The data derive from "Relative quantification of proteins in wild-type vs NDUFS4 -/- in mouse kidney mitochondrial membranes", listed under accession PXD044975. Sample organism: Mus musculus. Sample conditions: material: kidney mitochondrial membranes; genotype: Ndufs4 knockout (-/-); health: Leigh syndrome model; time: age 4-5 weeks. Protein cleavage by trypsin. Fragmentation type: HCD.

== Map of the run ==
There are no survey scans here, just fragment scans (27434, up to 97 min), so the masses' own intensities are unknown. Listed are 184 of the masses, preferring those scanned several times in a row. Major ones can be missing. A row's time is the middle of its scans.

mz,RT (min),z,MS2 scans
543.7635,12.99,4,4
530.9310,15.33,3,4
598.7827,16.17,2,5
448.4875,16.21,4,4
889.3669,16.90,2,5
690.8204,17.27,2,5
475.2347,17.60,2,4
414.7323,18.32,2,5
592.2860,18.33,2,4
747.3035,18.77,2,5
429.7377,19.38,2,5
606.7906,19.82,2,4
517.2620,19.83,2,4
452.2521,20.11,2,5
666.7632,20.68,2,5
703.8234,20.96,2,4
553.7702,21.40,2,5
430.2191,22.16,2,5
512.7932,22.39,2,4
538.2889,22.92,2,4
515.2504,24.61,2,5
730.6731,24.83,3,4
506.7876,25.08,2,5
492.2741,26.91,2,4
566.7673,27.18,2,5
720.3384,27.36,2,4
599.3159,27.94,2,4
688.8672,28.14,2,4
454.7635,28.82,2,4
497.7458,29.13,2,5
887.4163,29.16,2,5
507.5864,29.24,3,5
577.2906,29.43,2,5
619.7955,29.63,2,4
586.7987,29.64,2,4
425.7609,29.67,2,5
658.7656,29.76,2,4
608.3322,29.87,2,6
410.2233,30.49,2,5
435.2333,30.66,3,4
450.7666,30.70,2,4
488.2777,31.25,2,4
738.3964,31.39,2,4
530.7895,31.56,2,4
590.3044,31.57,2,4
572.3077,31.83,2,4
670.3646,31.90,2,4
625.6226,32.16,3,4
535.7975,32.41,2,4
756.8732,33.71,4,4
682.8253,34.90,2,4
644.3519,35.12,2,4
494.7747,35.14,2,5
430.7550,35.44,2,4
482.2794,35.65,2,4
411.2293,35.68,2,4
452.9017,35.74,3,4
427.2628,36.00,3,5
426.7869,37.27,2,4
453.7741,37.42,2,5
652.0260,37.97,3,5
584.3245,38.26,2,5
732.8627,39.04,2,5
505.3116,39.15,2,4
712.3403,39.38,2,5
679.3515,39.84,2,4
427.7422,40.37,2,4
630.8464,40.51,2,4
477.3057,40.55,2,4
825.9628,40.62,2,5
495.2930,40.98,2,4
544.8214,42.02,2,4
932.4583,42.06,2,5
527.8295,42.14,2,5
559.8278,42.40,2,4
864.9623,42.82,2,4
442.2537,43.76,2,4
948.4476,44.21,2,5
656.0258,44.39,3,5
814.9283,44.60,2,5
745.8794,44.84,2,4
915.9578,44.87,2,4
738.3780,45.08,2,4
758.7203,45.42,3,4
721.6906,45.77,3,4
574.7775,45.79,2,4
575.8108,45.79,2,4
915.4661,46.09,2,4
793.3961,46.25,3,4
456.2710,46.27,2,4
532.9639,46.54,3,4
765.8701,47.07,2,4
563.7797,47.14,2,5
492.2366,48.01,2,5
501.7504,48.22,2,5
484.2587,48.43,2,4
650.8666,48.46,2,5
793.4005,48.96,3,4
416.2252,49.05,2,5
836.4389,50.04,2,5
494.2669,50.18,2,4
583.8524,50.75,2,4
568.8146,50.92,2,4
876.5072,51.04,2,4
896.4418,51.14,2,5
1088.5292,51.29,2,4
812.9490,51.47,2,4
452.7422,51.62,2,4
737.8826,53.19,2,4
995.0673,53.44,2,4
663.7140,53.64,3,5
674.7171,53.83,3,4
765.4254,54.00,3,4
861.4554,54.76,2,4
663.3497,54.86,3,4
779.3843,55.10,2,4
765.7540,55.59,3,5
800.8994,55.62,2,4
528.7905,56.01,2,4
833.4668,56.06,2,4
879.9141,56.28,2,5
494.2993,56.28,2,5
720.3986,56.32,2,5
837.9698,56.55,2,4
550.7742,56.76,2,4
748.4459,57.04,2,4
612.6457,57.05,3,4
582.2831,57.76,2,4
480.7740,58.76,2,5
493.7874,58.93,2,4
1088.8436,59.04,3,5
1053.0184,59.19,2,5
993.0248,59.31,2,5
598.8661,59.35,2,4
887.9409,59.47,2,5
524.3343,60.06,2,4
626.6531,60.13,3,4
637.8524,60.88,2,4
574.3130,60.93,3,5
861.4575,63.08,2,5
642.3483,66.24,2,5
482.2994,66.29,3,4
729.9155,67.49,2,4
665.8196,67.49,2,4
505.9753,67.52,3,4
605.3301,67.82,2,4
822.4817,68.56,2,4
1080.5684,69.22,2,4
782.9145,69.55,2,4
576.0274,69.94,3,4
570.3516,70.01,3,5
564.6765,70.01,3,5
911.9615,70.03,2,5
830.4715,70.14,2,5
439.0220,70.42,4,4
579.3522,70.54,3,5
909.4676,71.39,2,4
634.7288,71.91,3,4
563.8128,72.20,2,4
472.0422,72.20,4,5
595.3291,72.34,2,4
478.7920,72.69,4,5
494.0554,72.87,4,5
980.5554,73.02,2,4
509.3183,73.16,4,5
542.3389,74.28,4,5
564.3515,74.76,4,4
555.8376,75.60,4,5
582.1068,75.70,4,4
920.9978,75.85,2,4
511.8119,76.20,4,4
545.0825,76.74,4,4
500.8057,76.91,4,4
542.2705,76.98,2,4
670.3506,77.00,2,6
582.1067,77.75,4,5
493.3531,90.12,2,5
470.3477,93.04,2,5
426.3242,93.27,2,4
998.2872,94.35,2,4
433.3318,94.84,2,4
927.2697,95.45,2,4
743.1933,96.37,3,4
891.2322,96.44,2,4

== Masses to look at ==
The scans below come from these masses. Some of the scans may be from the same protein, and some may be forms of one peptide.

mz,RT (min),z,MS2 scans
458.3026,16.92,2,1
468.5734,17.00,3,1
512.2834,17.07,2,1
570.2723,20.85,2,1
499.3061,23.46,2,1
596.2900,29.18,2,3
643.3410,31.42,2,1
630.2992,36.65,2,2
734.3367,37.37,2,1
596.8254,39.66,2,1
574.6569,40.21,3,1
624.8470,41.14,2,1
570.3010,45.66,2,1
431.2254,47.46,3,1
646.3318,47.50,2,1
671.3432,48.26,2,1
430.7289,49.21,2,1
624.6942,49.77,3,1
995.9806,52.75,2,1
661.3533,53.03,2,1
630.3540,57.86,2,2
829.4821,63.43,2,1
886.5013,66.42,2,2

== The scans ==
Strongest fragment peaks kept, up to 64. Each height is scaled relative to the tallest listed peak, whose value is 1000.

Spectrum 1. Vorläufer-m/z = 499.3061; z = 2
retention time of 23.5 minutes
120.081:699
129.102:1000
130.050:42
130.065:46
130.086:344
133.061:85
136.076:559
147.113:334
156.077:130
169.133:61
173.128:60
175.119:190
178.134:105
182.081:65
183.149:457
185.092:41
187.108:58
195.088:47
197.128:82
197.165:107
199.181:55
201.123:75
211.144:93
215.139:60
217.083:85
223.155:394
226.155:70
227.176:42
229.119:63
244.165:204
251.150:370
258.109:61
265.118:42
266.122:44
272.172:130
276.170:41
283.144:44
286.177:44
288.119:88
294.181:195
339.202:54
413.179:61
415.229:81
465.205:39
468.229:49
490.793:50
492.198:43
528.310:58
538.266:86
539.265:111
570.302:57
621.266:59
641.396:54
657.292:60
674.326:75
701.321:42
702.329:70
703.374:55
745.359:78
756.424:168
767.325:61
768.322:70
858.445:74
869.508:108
Best hit: KLDLLGNPK
Confidence: almost certain, 99%
Not ruled out: none
From: Carboxylesterase 1D (Ces1d, Q8VCT4)
Fragment matches: y1-H2O = 129.102, y1-NH3 = 130.086, y1 = 147.113, y2-H2O = 226.155, y2 = 244.165, b3-H2O = 339.202, y4 = 415.229, prec-NH3 2+ = 490.793, y5 = 528.310, y6 = 641.396, y7 = 756.424, y8 = 869.508

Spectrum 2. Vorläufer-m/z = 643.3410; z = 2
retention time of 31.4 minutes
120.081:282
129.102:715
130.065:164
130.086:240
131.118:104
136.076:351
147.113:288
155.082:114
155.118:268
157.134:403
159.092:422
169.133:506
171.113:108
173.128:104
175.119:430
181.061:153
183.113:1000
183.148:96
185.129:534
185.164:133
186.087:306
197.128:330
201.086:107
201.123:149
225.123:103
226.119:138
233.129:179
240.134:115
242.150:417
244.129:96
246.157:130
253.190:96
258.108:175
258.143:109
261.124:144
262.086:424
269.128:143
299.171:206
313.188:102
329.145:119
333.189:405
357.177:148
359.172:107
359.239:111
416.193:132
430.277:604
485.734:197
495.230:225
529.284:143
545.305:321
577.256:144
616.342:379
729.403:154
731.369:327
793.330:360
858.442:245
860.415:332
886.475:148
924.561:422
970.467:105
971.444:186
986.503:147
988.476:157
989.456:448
Best hit: LQAEIDNIKNQ
Confidence: about even, 60%
Not ruled out: something unlisted - about even, 40%
Fragment matches: b2-NH3 = 225.123, b2 = 242.150, y2 = 261.124, b3 = 313.188, y6-H2O 2+ = 357.177, y5 = 616.342, y6 = 731.369

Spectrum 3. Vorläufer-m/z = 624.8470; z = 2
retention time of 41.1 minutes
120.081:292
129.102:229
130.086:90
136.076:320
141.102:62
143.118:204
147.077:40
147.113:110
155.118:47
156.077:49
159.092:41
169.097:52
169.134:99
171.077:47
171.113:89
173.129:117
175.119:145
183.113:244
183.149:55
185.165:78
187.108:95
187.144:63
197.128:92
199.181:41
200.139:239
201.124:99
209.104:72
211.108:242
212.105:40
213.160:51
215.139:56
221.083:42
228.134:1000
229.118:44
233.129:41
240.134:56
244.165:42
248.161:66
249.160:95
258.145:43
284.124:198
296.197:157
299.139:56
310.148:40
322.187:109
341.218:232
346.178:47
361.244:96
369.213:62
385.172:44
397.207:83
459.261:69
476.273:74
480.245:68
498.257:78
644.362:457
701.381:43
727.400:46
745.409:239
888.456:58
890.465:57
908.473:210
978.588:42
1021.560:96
Best hit: LNIYTPADLTK
Confidence: almost certain, 99%
Not ruled out: none
From: Carboxylesterase 1D (Ces1d, Q8VCT4) (or a close relative)
Fragment matches: y1-H2O = 129.102, y1-NH3 = 130.086, immonium Y = 136.076, internal-PA-CO = 141.102, y1 = 147.113, internal-PA = 169.097, internal-LT-CO = 187.144, internal-LT-H2O = 197.128, a2 = 200.139, internal-DL-CO = 201.124, b2-NH3 = 211.108, internal-LT = 215.139, b2 = 228.134, internal-DL = 229.118, y2 = 248.161, internal-PAD = 284.124, b3 = 341.218, y3 = 361.244, internal-TPAD = 385.172, internal-PADL = 397.207, y4 = 476.273, internal-PADLT = 498.257, y6 = 644.362, y7-H2O = 727.400, y7 = 745.409, y8-H2O = 890.465, y8 = 908.473, y9 = 1021.560

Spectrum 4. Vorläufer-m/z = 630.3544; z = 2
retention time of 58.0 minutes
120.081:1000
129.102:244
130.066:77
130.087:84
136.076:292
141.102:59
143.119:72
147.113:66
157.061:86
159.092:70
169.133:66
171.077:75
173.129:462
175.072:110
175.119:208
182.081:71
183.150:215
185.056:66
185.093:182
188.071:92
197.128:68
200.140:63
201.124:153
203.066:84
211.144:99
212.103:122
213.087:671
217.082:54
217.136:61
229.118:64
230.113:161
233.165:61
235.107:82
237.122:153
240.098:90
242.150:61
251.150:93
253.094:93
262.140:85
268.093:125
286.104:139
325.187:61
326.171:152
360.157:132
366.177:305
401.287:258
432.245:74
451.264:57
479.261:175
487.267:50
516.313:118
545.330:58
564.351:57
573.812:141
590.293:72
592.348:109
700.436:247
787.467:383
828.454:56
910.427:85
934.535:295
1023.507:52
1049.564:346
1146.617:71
Best hit: LPDFSAIDLIR
Confidence: almost certain, 99%
Not ruled out: none
From: Meprin A subunit alpha (Mep1a, P28825)
Fragment matches: immonium F = 120.081, y1 = 175.119, a2 = 183.150, b2 = 211.144, b3 = 326.171, internal-PDF = 360.157, y3 = 401.287, y4 = 516.313, y10 2+ = 573.812, y6 = 700.436, y7 = 787.467, y8 = 934.535, y9 = 1049.564, y10 = 1146.617

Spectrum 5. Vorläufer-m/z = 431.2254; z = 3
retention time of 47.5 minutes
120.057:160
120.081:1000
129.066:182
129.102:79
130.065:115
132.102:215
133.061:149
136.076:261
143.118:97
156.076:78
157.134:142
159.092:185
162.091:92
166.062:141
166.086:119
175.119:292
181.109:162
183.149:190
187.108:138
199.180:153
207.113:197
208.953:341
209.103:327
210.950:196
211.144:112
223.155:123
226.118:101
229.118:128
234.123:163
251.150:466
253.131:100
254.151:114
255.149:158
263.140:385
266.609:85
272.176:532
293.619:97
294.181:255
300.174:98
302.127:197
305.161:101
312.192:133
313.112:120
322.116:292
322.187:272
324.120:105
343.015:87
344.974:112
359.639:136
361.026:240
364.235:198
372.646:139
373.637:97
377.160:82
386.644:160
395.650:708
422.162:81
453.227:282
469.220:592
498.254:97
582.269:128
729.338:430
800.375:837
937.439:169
Best hit: GAILHAFEMFR
Confidence: almost certain, 99%
Not ruled out: none
From: Meprin A subunit alpha (Mep1a, P28825)
Fragment matches: immonium F = 120.081, b2 = 129.066, y1 = 175.119, y2-NH3 = 305.161, y2 = 322.187, internal-ILH = 364.235, y3 = 453.227, y7 2+ = 469.220, y4 = 582.269, y5 = 729.338, y6 = 800.375, y7 = 937.439

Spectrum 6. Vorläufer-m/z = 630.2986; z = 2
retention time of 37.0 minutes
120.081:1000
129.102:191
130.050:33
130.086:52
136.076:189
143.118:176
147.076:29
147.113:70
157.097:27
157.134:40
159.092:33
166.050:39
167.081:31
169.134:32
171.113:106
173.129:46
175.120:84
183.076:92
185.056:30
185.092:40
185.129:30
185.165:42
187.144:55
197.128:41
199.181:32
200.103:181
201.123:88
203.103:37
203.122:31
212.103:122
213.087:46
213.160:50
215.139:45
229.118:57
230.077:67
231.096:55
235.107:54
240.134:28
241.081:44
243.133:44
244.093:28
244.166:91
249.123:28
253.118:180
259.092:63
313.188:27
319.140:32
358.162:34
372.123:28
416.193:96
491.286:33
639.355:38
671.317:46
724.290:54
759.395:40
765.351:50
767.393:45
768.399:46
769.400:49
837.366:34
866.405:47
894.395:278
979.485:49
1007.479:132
Best hit: AVIGDHGDEIFS
Confidence: about even, 55%
Not ruled out: something unlisted - about even, 45%
From: Carboxylesterase 1D (Ces1d, Q8VCT4), if the peptide is right
Fragment matches: immonium F = 120.081, a2 = 143.118, b2 = 171.113, y2-H2O = 235.107, y2 = 253.118, internal-DEI = 358.162, b8 = 765.351, a9 = 866.405, b9 = 894.395, a10 = 979.485, b10 = 1007.479

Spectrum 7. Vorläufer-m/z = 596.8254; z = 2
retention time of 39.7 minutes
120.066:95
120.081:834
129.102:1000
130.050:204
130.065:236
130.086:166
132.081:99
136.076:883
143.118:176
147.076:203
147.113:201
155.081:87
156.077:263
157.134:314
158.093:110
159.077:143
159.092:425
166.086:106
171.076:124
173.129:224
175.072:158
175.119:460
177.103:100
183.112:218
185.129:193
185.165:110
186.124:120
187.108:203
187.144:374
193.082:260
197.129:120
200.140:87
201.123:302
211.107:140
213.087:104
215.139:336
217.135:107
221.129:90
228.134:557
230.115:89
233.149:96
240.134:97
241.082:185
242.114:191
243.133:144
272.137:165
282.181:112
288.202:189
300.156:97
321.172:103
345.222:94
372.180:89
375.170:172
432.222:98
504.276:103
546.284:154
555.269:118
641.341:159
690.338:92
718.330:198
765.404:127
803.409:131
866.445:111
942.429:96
Best hit: INVTATAMMIK
Confidence: more likely than not, 80%
Not ruled out: something unlisted - less likely, 20%
From: Dehydrogenase/reductase SDR family member 4 (Dhrs4, Q99LB2), if the peptide is right
Fragment matches: y1-H2O = 129.102, y1-NH3 = 130.086, y1 = 147.113, a2 = 200.140, b2-NH3 = 211.107, b2 = 228.134, y7 = 765.404, y8 = 866.445

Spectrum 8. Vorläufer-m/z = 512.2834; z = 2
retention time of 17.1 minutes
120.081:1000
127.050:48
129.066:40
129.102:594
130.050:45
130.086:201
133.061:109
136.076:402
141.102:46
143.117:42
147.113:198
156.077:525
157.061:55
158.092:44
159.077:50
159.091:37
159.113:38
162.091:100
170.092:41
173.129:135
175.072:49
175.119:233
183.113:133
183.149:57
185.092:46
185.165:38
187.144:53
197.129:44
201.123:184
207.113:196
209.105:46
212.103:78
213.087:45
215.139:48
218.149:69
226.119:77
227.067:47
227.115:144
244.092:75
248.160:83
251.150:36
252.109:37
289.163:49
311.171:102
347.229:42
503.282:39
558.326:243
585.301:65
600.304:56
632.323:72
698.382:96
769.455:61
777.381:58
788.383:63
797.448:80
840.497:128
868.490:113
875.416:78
Best hit: RLEGELVAH
Confidence: almost certain, 98%
Not ruled out: none
From: Spectrin alpha chain, erythrocytic 1 (Spta1, P08032)
Fragment matches: y1 = 156.077, y2-H2O = 209.105, y2 = 227.115, prec-H2O 2+ = 503.282, b5 = 585.301, b6 = 698.382, a7 = 769.455, b7 = 797.448, a8 = 840.497, b8 = 868.490

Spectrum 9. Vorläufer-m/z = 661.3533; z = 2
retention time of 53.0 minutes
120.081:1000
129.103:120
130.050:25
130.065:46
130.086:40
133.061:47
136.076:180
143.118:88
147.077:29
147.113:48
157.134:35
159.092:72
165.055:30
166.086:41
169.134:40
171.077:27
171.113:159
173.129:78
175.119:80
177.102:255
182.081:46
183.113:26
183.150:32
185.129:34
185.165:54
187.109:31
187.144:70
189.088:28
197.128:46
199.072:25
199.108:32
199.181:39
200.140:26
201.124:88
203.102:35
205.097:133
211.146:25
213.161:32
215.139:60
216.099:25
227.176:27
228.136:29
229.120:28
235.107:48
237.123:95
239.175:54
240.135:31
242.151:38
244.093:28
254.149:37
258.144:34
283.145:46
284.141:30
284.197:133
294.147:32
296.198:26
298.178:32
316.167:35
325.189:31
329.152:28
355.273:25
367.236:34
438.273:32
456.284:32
Best hit: no confident match

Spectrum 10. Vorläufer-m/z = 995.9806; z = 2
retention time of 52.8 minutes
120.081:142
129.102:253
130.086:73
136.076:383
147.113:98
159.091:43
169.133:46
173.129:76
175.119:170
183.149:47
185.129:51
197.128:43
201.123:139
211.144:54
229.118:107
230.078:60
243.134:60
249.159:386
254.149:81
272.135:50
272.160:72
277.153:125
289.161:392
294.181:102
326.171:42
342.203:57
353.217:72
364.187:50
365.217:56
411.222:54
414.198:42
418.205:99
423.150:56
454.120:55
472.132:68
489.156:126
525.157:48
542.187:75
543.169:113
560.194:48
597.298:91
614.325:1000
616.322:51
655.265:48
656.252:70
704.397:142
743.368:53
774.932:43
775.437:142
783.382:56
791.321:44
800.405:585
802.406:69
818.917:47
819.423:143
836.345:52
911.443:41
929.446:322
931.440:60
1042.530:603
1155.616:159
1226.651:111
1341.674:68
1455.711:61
Best hit: LYSGDNDAILEWPVENR
Confidence: almost certain, 99%
Not ruled out: none
From: Meprin A subunit alpha (Mep1a, P28825)
Fragment matches: immonium Y = 136.076, immonium W = 159.091, internal-PV-CO = 169.133, y1 = 175.119, internal-AI = 185.129, internal-PV = 197.128, internal-VE-CO = 201.123, internal-VE = 229.118, internal-DN = 230.078, internal-LE = 243.134, a2 = 249.159, y2-NH3 = 272.135, b2 = 277.153, y2 = 289.161, internal-PVE = 326.171, b3 = 364.187, internal-NDAI = 414.198, y3 = 418.205, internal-YSGD = 423.150, y5-NH3 = 597.298, y5 = 614.325, y6-NH3 = 783.382, y6 = 800.405, b8 = 836.345, y7-H2O = 911.443, y7 = 929.446, y8 = 1042.530, y9 = 1155.616, y10 = 1226.651, y11 = 1341.674, y12 = 1455.711

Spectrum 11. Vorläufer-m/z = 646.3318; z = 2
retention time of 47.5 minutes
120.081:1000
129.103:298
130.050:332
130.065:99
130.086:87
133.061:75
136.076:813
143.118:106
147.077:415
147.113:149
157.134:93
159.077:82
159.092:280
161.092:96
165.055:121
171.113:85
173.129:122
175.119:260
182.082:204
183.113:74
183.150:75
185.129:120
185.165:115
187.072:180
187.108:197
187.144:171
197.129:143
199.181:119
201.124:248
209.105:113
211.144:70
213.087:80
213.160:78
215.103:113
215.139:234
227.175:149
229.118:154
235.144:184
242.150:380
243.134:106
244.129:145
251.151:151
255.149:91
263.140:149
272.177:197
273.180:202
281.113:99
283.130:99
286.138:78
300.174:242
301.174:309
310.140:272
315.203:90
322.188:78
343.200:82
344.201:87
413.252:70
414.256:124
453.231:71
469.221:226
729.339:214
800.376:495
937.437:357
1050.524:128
The same neutral mass as scan 5, at another charge and at about the same time. Recurring here: that scan's y1, y2, y3, y5, y6, y7 and y7 2+.
Best hit: GAILHAFEMFR
Confidence: almost certain, 99%
Not ruled out: none
From: Meprin A subunit alpha (Mep1a, P28825)
Fragment matches: immonium F = 120.081, y1 = 175.119, b3 = 242.150, y2 = 322.188, y3 = 453.231, y7 2+ = 469.221, y5 = 729.339, y6 = 800.376, y7 = 937.437, y8 = 1050.524

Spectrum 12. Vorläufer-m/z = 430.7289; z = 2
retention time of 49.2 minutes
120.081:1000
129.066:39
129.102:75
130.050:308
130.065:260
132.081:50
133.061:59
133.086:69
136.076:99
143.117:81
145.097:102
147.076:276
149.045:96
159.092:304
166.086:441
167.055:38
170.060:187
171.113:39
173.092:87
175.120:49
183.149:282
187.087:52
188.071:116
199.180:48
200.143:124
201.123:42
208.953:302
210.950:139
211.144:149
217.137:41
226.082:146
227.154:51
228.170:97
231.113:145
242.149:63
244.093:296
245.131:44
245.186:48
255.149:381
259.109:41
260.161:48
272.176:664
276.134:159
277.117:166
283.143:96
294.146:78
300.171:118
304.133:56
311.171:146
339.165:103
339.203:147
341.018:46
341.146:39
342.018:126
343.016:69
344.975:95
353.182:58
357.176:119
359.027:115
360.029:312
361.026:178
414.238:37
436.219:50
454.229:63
Best hit: ENIPLQF
Confidence: highly likely, 95%
Not ruled out: none
From: Carboxylesterase 1D (Ces1d, Q8VCT4)
Fragment matches: immonium F = 120.081, y1 = 166.086, b2-H2O = 226.082, b2 = 244.093, y2-H2O = 276.134, y2-NH3 = 277.117, y2 = 294.146, b3-H2O = 339.165, internal-PLQ = 339.203, b3 = 357.176, b4-H2O = 436.219, b4 = 454.229

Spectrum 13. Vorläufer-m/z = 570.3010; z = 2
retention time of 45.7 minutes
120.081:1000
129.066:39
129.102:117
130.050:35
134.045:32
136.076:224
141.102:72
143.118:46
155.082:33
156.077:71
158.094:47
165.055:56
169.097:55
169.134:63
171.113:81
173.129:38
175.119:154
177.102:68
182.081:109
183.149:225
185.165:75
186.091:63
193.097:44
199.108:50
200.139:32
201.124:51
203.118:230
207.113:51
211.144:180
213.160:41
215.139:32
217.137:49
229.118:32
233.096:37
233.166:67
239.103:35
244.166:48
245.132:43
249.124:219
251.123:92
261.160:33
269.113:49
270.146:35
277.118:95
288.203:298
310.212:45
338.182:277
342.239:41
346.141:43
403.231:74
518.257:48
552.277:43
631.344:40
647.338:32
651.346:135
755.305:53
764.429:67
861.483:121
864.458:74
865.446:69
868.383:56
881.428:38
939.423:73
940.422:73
Best hit: FMPLVVDYR
Confidence: almost certain, 99%
Not ruled out: none
From: Polyribonucleotide nucleotidyltransferase 1, mitochondrial (Pnpt1, Q8K1R3)
Fragment matches: immonium F = 120.081, immonium Y = 136.076, y1-NH3 = 158.094, y1 = 175.119, a2 = 251.123, internal-PLV = 310.212, y2 = 338.182, y4 = 552.277, y5 = 651.346, y6 = 764.429, y7 = 861.483

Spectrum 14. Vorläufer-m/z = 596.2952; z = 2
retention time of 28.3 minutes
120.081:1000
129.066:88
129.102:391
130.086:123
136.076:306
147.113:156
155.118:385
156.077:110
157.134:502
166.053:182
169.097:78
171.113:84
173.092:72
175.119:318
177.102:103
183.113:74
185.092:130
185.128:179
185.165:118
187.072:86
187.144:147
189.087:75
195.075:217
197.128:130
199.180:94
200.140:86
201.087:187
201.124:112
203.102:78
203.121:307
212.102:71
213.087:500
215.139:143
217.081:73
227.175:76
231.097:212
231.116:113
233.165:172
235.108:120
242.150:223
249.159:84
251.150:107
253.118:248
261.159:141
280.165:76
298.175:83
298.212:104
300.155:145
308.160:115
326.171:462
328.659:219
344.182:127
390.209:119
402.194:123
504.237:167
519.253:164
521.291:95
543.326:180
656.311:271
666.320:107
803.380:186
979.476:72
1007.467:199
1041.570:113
Best hit: ALGFFHEQSR
Confidence: highly likely, 90%
Not ruled out: none
From: Meprin A subunit alpha (Mep1a, P28825)
Fragment matches: immonium F = 120.081, a2 = 157.134, y1 = 175.119, b2 = 185.128, b3 = 242.150, y5 2+ = 328.659, y3 = 390.209, y6 2+ = 402.194, y8 2+ = 504.237, y4 = 519.253, y5 = 656.311, y6 = 803.380, y8 = 1007.467

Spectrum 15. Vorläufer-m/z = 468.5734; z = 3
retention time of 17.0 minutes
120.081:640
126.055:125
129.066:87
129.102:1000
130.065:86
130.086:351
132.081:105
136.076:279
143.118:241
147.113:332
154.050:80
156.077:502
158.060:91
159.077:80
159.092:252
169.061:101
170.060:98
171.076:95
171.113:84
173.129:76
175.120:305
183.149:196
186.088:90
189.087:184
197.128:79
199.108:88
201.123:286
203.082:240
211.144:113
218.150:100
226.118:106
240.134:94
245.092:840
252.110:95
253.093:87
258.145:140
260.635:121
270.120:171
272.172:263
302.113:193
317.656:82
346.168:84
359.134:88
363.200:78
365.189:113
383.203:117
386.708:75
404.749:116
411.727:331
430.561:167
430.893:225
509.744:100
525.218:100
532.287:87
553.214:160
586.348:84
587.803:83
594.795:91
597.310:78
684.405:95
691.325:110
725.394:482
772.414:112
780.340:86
Best hit: NPEYKGEWKPR
Confidence: about even, 60%
Not ruled out: something unlisted - about even, 40%
From: Calreticulin (Calr, P14211), if the peptide is right
Fragment matches: immonium Y = 136.076, immonium W = 159.092, y1 = 175.120, y2 = 272.172, y6 2+ = 386.708, y10 3+ = 430.561, y10 3+ 13C = 430.893, y8 2+ = 532.287, y4 = 586.348, y9-H2O 2+ = 587.803, y6 = 772.414

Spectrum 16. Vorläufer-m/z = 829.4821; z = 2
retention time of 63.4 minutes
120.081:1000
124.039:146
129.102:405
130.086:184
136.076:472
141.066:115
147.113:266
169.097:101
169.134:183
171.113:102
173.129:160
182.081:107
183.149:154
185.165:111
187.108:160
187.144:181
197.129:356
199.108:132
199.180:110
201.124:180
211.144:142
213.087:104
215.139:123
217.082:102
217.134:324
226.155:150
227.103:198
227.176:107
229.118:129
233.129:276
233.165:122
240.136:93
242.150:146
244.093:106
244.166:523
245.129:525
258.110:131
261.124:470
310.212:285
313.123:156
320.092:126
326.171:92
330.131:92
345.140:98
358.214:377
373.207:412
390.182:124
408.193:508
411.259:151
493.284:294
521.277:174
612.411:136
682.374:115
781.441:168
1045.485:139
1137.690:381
Best hit: YPFLPTVIDGVVLPK
Confidence: highly likely, 85%
Not ruled out: something unlisted - less likely, 15%
From: Carboxylesterase 1D (Ces1d, Q8VCT4)
Fragment matches: immonium F = 120.081, y1-H2O = 129.102, y1-NH3 = 130.086, immonium Y = 136.076, y1 = 147.113, y2-H2O = 226.155, a2 = 233.129, y2 = 244.166, b2 = 261.124, internal-VLP = 310.212, internal-PFL = 358.214, b3-H2O = 390.182, b3 = 408.193, internal-LPTV = 411.259, a4 = 493.284, b4 = 521.277, y6 = 612.411, y11 = 1137.690

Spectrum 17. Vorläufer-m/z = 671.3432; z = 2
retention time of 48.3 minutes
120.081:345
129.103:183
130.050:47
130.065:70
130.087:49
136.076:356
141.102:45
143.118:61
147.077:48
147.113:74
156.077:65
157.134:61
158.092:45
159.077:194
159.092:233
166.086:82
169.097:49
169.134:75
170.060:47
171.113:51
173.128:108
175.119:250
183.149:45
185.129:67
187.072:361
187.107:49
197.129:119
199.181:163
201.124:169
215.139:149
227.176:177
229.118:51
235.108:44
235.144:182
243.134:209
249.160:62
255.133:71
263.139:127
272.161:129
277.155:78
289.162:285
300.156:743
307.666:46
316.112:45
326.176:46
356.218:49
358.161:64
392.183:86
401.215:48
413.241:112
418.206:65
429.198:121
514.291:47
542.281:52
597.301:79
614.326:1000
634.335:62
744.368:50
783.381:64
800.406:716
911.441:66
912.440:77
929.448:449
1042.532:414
Against scan 10, the neutral mass is about 649.27 Da lighter. Shared peaks include scan 10's y1, y2, y3, y5, y6, y7 and y8. Moved by the same mass: scan 10's b8 to 187.072 (b2 here).
Best hit: DAILEWPVENR
Confidence: almost certain, 99%
Not ruled out: none
From: Meprin A subunit alpha (Mep1a, P28825)
Fragment matches: internal-AI-CO = 157.134, y1-NH3 = 158.092, a2 = 159.077, immonium W = 159.092, internal-PV-CO = 169.134, y1 = 175.119, internal-AI = 185.129, b2 = 187.072, internal-PV = 197.129, internal-IL-CO = 199.181, internal-VE-CO = 201.124, internal-LE-CO = 215.139, internal-IL = 227.176, internal-VE = 229.118, internal-LE = 243.134, a3 = 272.161, y2 = 289.162, b3 = 300.156, y5 2+ = 307.666, internal-ILE = 356.218, b4 = 413.241, y3 = 418.206, a5 = 514.291, b5 = 542.281, y5-NH3 = 597.301, y5 = 614.326, y6-NH3 = 783.381, y6 = 800.406, y7-H2O = 911.441, y7-H2O 13C = 912.440, y7 = 929.448, y8 = 1042.532

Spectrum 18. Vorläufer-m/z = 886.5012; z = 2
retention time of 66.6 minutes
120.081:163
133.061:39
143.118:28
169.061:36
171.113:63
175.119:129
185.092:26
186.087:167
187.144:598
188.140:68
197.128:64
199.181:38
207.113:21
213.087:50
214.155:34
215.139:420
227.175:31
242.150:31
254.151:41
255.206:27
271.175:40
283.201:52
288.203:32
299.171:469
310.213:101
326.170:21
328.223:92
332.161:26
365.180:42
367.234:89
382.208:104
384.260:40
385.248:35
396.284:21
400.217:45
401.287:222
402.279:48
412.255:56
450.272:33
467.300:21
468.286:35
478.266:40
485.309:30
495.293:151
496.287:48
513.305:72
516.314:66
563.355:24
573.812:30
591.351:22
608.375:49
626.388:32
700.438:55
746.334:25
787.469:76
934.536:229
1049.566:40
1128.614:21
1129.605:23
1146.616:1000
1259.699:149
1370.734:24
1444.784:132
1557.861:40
Relative to scan 4, the neutral mass is about 512.29 Da heavier. The peaks in common include scan 4's y3, y4, y6, y7, y8, y9, y10 and y10 2+.
Best hit: TIIGQLPDFSAIDLIR
Confidence: almost certain, 99%
Not ruled out: none
From: Meprin A subunit alpha (Mep1a, P28825)
Fragment matches: immonium F = 120.081, internal-IG-CO = 143.118, internal-IG = 171.113, y1 = 175.119, internal-PD-CO = 185.092, internal-GQ = 186.087, a2 = 187.144, b2-H2O = 197.128, internal-II-CO = 199.181, internal-PD = 213.087, internal-QL-CO = 214.155, b2 = 215.139, internal-II = 227.175, internal-QL = 242.150, y2-NH3 = 271.175, y2 = 288.203, internal-IGQ = 299.171, b3-H2O = 310.213, internal-LPD = 326.170, b3 = 328.223, b4-H2O = 367.234, y3-NH3 = 384.260, b4 = 385.248, y3 = 401.287, internal-IIGQ = 412.255, a5 = 485.309, b5-H2O = 495.293, b5 = 513.305, y4 = 516.314, y10 2+ = 573.812, b6-H2O = 608.375, b6 = 626.388, y6 = 700.438, y7 = 787.469, y8 = 934.536, y9 = 1049.566, y10-H2O = 1128.614, y10 = 1146.616, y11 = 1259.699, y12-NH3 = 1370.734, y13 = 1444.784, y14 = 1557.861

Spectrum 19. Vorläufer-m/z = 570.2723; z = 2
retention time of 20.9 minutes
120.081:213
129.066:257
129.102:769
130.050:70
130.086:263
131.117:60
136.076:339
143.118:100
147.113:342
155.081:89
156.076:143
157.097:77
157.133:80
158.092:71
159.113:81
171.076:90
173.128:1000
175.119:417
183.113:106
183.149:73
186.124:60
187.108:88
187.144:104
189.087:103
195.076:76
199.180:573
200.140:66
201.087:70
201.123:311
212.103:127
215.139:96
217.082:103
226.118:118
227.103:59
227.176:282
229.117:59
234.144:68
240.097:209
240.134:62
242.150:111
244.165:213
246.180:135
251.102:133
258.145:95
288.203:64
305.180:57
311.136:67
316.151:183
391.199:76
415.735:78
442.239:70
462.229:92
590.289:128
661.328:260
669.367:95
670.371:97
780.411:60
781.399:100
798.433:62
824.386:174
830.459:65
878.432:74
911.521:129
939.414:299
Best hit: SLDYAQASER
Confidence: almost certain, 99%
Not ruled out: none
From: Regulator of microtubule dynamics protein 3 (Rmdn3, Q3UJU9)
Fragment matches: immonium Y = 136.076, y1-NH3 = 158.092, a2 = 173.128, y1 = 175.119, b2-H2O = 183.113, b2 = 201.123, b3 = 316.151, y3 = 391.199, y4 = 462.229, y5 = 590.289, y6 = 661.328, y7 = 824.386, y8 = 939.414

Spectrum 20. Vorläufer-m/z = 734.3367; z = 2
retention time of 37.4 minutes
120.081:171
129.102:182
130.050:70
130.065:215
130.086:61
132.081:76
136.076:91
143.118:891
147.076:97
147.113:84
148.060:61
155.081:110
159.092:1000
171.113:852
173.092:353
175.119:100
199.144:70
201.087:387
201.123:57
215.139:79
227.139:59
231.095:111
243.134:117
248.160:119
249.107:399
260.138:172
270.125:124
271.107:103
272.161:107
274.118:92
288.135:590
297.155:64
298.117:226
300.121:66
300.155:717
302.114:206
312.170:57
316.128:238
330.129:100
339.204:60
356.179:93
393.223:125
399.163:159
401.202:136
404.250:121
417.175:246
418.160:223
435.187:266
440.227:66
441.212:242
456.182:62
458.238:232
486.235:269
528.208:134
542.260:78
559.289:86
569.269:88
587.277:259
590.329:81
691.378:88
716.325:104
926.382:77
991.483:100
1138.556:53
Best hit: AEEFGNETWGVTK
Confidence: highly likely, 90%
Not ruled out: none
From: Calreticulin (Calr, P14211)
Fragment matches: immonium F = 120.081, y1-H2O = 129.102, y1-NH3 = 130.086, y1 = 147.113, immonium W = 159.092, a2 = 173.092, b2 = 201.087, y2 = 248.160, b3 = 330.129, internal-ETW-H2O = 399.163, y4 = 404.250, internal-ETW = 417.175, y5 = 590.329, y6 = 691.378, y9 = 991.483, y10 = 1138.556

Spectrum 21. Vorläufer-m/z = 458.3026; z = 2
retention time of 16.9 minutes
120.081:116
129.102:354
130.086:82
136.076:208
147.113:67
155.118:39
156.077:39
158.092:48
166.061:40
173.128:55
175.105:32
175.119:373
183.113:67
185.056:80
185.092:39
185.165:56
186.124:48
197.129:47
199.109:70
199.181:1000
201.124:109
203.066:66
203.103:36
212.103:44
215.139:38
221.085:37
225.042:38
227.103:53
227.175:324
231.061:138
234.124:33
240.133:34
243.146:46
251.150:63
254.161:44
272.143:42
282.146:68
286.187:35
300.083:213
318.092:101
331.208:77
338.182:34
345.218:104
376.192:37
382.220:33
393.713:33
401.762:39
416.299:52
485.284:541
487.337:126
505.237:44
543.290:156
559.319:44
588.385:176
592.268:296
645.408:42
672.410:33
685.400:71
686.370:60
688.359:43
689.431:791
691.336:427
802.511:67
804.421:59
Best hit: LITTALKR
Confidence: almost certain, 99%
Not ruled out: none
From: Dehydrogenase/reductase SDR family member 4 (Dhrs4, Q99LB2)
Fragment matches: y1-NH3 = 158.092, y1 = 175.119, internal-TT-H2O = 185.092, internal-IT-H2O = 197.129, a2 = 199.181, internal-TT = 203.103, internal-IT = 215.139, b2 = 227.175, y2-NH3 = 286.187, y6 2+ = 345.218, y7 2+ = 401.762, y3 = 416.299, y4 = 487.337, y5 = 588.385, y6-NH3 = 672.410, y6 = 689.431, y7 = 802.511

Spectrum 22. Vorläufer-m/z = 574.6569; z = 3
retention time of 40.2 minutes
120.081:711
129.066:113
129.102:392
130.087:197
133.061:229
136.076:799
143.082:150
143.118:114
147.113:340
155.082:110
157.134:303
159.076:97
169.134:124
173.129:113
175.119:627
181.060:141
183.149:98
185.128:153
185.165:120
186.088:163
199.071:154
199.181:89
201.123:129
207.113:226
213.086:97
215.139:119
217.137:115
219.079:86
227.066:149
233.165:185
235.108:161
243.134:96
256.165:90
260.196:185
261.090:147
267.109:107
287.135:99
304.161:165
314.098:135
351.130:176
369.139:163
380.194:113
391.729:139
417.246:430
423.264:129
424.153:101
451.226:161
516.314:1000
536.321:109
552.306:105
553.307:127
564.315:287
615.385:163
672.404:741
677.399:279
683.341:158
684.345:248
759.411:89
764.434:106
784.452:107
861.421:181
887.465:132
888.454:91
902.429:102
Best hit: ALEHLLSTGQGVVLER
Confidence: almost certain, 99%
Not ruled out: none
From: NADH dehydrogenase [ubiquinone] 1 alpha subcomplex subunit 10, mitochondrial (Ndufa10, Q99LC3)
Fragment matches: a2 = 157.134, y1 = 175.119, b2 = 185.128, internal-GVV = 256.165, y2-NH3 = 287.135, y2 = 304.161, internal-LEH = 380.194, y7-H2O 2+ = 391.729, y3 = 417.246, b4 = 451.226, y4 = 516.314, a5 = 536.321, b5 = 564.315, y5 = 615.385, y6 = 672.404, b6 = 677.399, b7 = 764.434

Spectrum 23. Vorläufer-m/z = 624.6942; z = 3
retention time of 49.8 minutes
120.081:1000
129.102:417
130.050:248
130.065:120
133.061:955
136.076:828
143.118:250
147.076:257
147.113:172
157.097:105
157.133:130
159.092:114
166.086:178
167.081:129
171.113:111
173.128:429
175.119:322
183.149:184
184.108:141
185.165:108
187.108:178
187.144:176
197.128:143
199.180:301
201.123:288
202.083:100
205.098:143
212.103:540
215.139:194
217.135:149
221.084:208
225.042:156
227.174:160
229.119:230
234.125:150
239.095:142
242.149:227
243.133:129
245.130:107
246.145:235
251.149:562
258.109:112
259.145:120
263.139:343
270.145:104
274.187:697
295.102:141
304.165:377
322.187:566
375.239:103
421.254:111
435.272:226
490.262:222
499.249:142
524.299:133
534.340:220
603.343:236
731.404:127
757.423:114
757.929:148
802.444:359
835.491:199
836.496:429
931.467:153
Best hit: LHALVVGPGLGRDDLLLN
Confidence: highly likely, 90%
Not ruled out: none
From: ATP-dependent (S)-NAD(P)H-hydrate dehydratase (Naxd, Q9CZ42)
Fragment matches: y1 = 133.061, y2-NH3 = 229.119, y2 = 246.145, b2 = 251.149, b3 = 322.187, b4 = 435.272, b5 = 534.340, b15 2+ = 757.423, b15 2+ 13C = 757.929

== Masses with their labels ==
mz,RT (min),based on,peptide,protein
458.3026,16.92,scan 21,LITTALKR,Dhrs4
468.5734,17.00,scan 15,NPEYKGEWKPR (uncertain),"Calr, if the peptide is right"
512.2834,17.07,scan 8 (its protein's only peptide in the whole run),RLEGELVAH,Spta1 (rests on one peptide)
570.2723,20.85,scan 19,SLDYAQASER,Rmdn3
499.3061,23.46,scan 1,KLDLLGNPK,Ces1d
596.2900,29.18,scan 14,ALGFFHEQSR,Mep1a
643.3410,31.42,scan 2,LQAEIDNIKNQ (uncertain),-
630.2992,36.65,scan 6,AVIGDHGDEIFS (uncertain),"Ces1d, if the peptide is right"
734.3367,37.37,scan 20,AEEFGNETWGVTK,Calr
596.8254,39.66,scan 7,INVTATAMMIK (uncertain),"Dhrs4, if the peptide is right"
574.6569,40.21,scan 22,ALEHLLSTGQGVVLER,Ndufa10
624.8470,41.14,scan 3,LNIYTPADLTK,Ces1d (or a close relative)
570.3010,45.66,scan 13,FMPLVVDYR,Pnpt1
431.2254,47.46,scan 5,GAILHAFEMFR,Mep1a
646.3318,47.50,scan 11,GAILHAFEMFR,Mep1a
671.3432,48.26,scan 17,DAILEWPVENR,Mep1a
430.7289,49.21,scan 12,ENIPLQF,Ces1d
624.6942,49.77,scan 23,LHALVVGPGLGRDDLLLN,Naxd
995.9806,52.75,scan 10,LYSGDNDAILEWPVENR,Mep1a
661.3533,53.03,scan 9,unlabelled,-
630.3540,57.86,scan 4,LPDFSAIDLIR,Mep1a
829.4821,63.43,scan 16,YPFLPTVIDGVVLPK,Ces1d
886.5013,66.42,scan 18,TIIGQLPDFSAIDLIR,Mep1a

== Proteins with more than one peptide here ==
- Scans 1, 3, 12 and 16: 4 peptides of Carboxylesterase 1D (Ces1d, Q8VCT4). These scans cover residues 106-112, 119-129, 304-312 and 315-329 of its 565 residues. 1 of the peptides could also come from a close relative. Scan 6 may belong here too.
- Scans 4, 5, 10, 11, 14, 17 and 18: 6 peptides of Meprin A subunit alpha (Mep1a, P28825). These scans cover residues 92-102, 159-168, 236-251 and 489-505 of its 747 residues.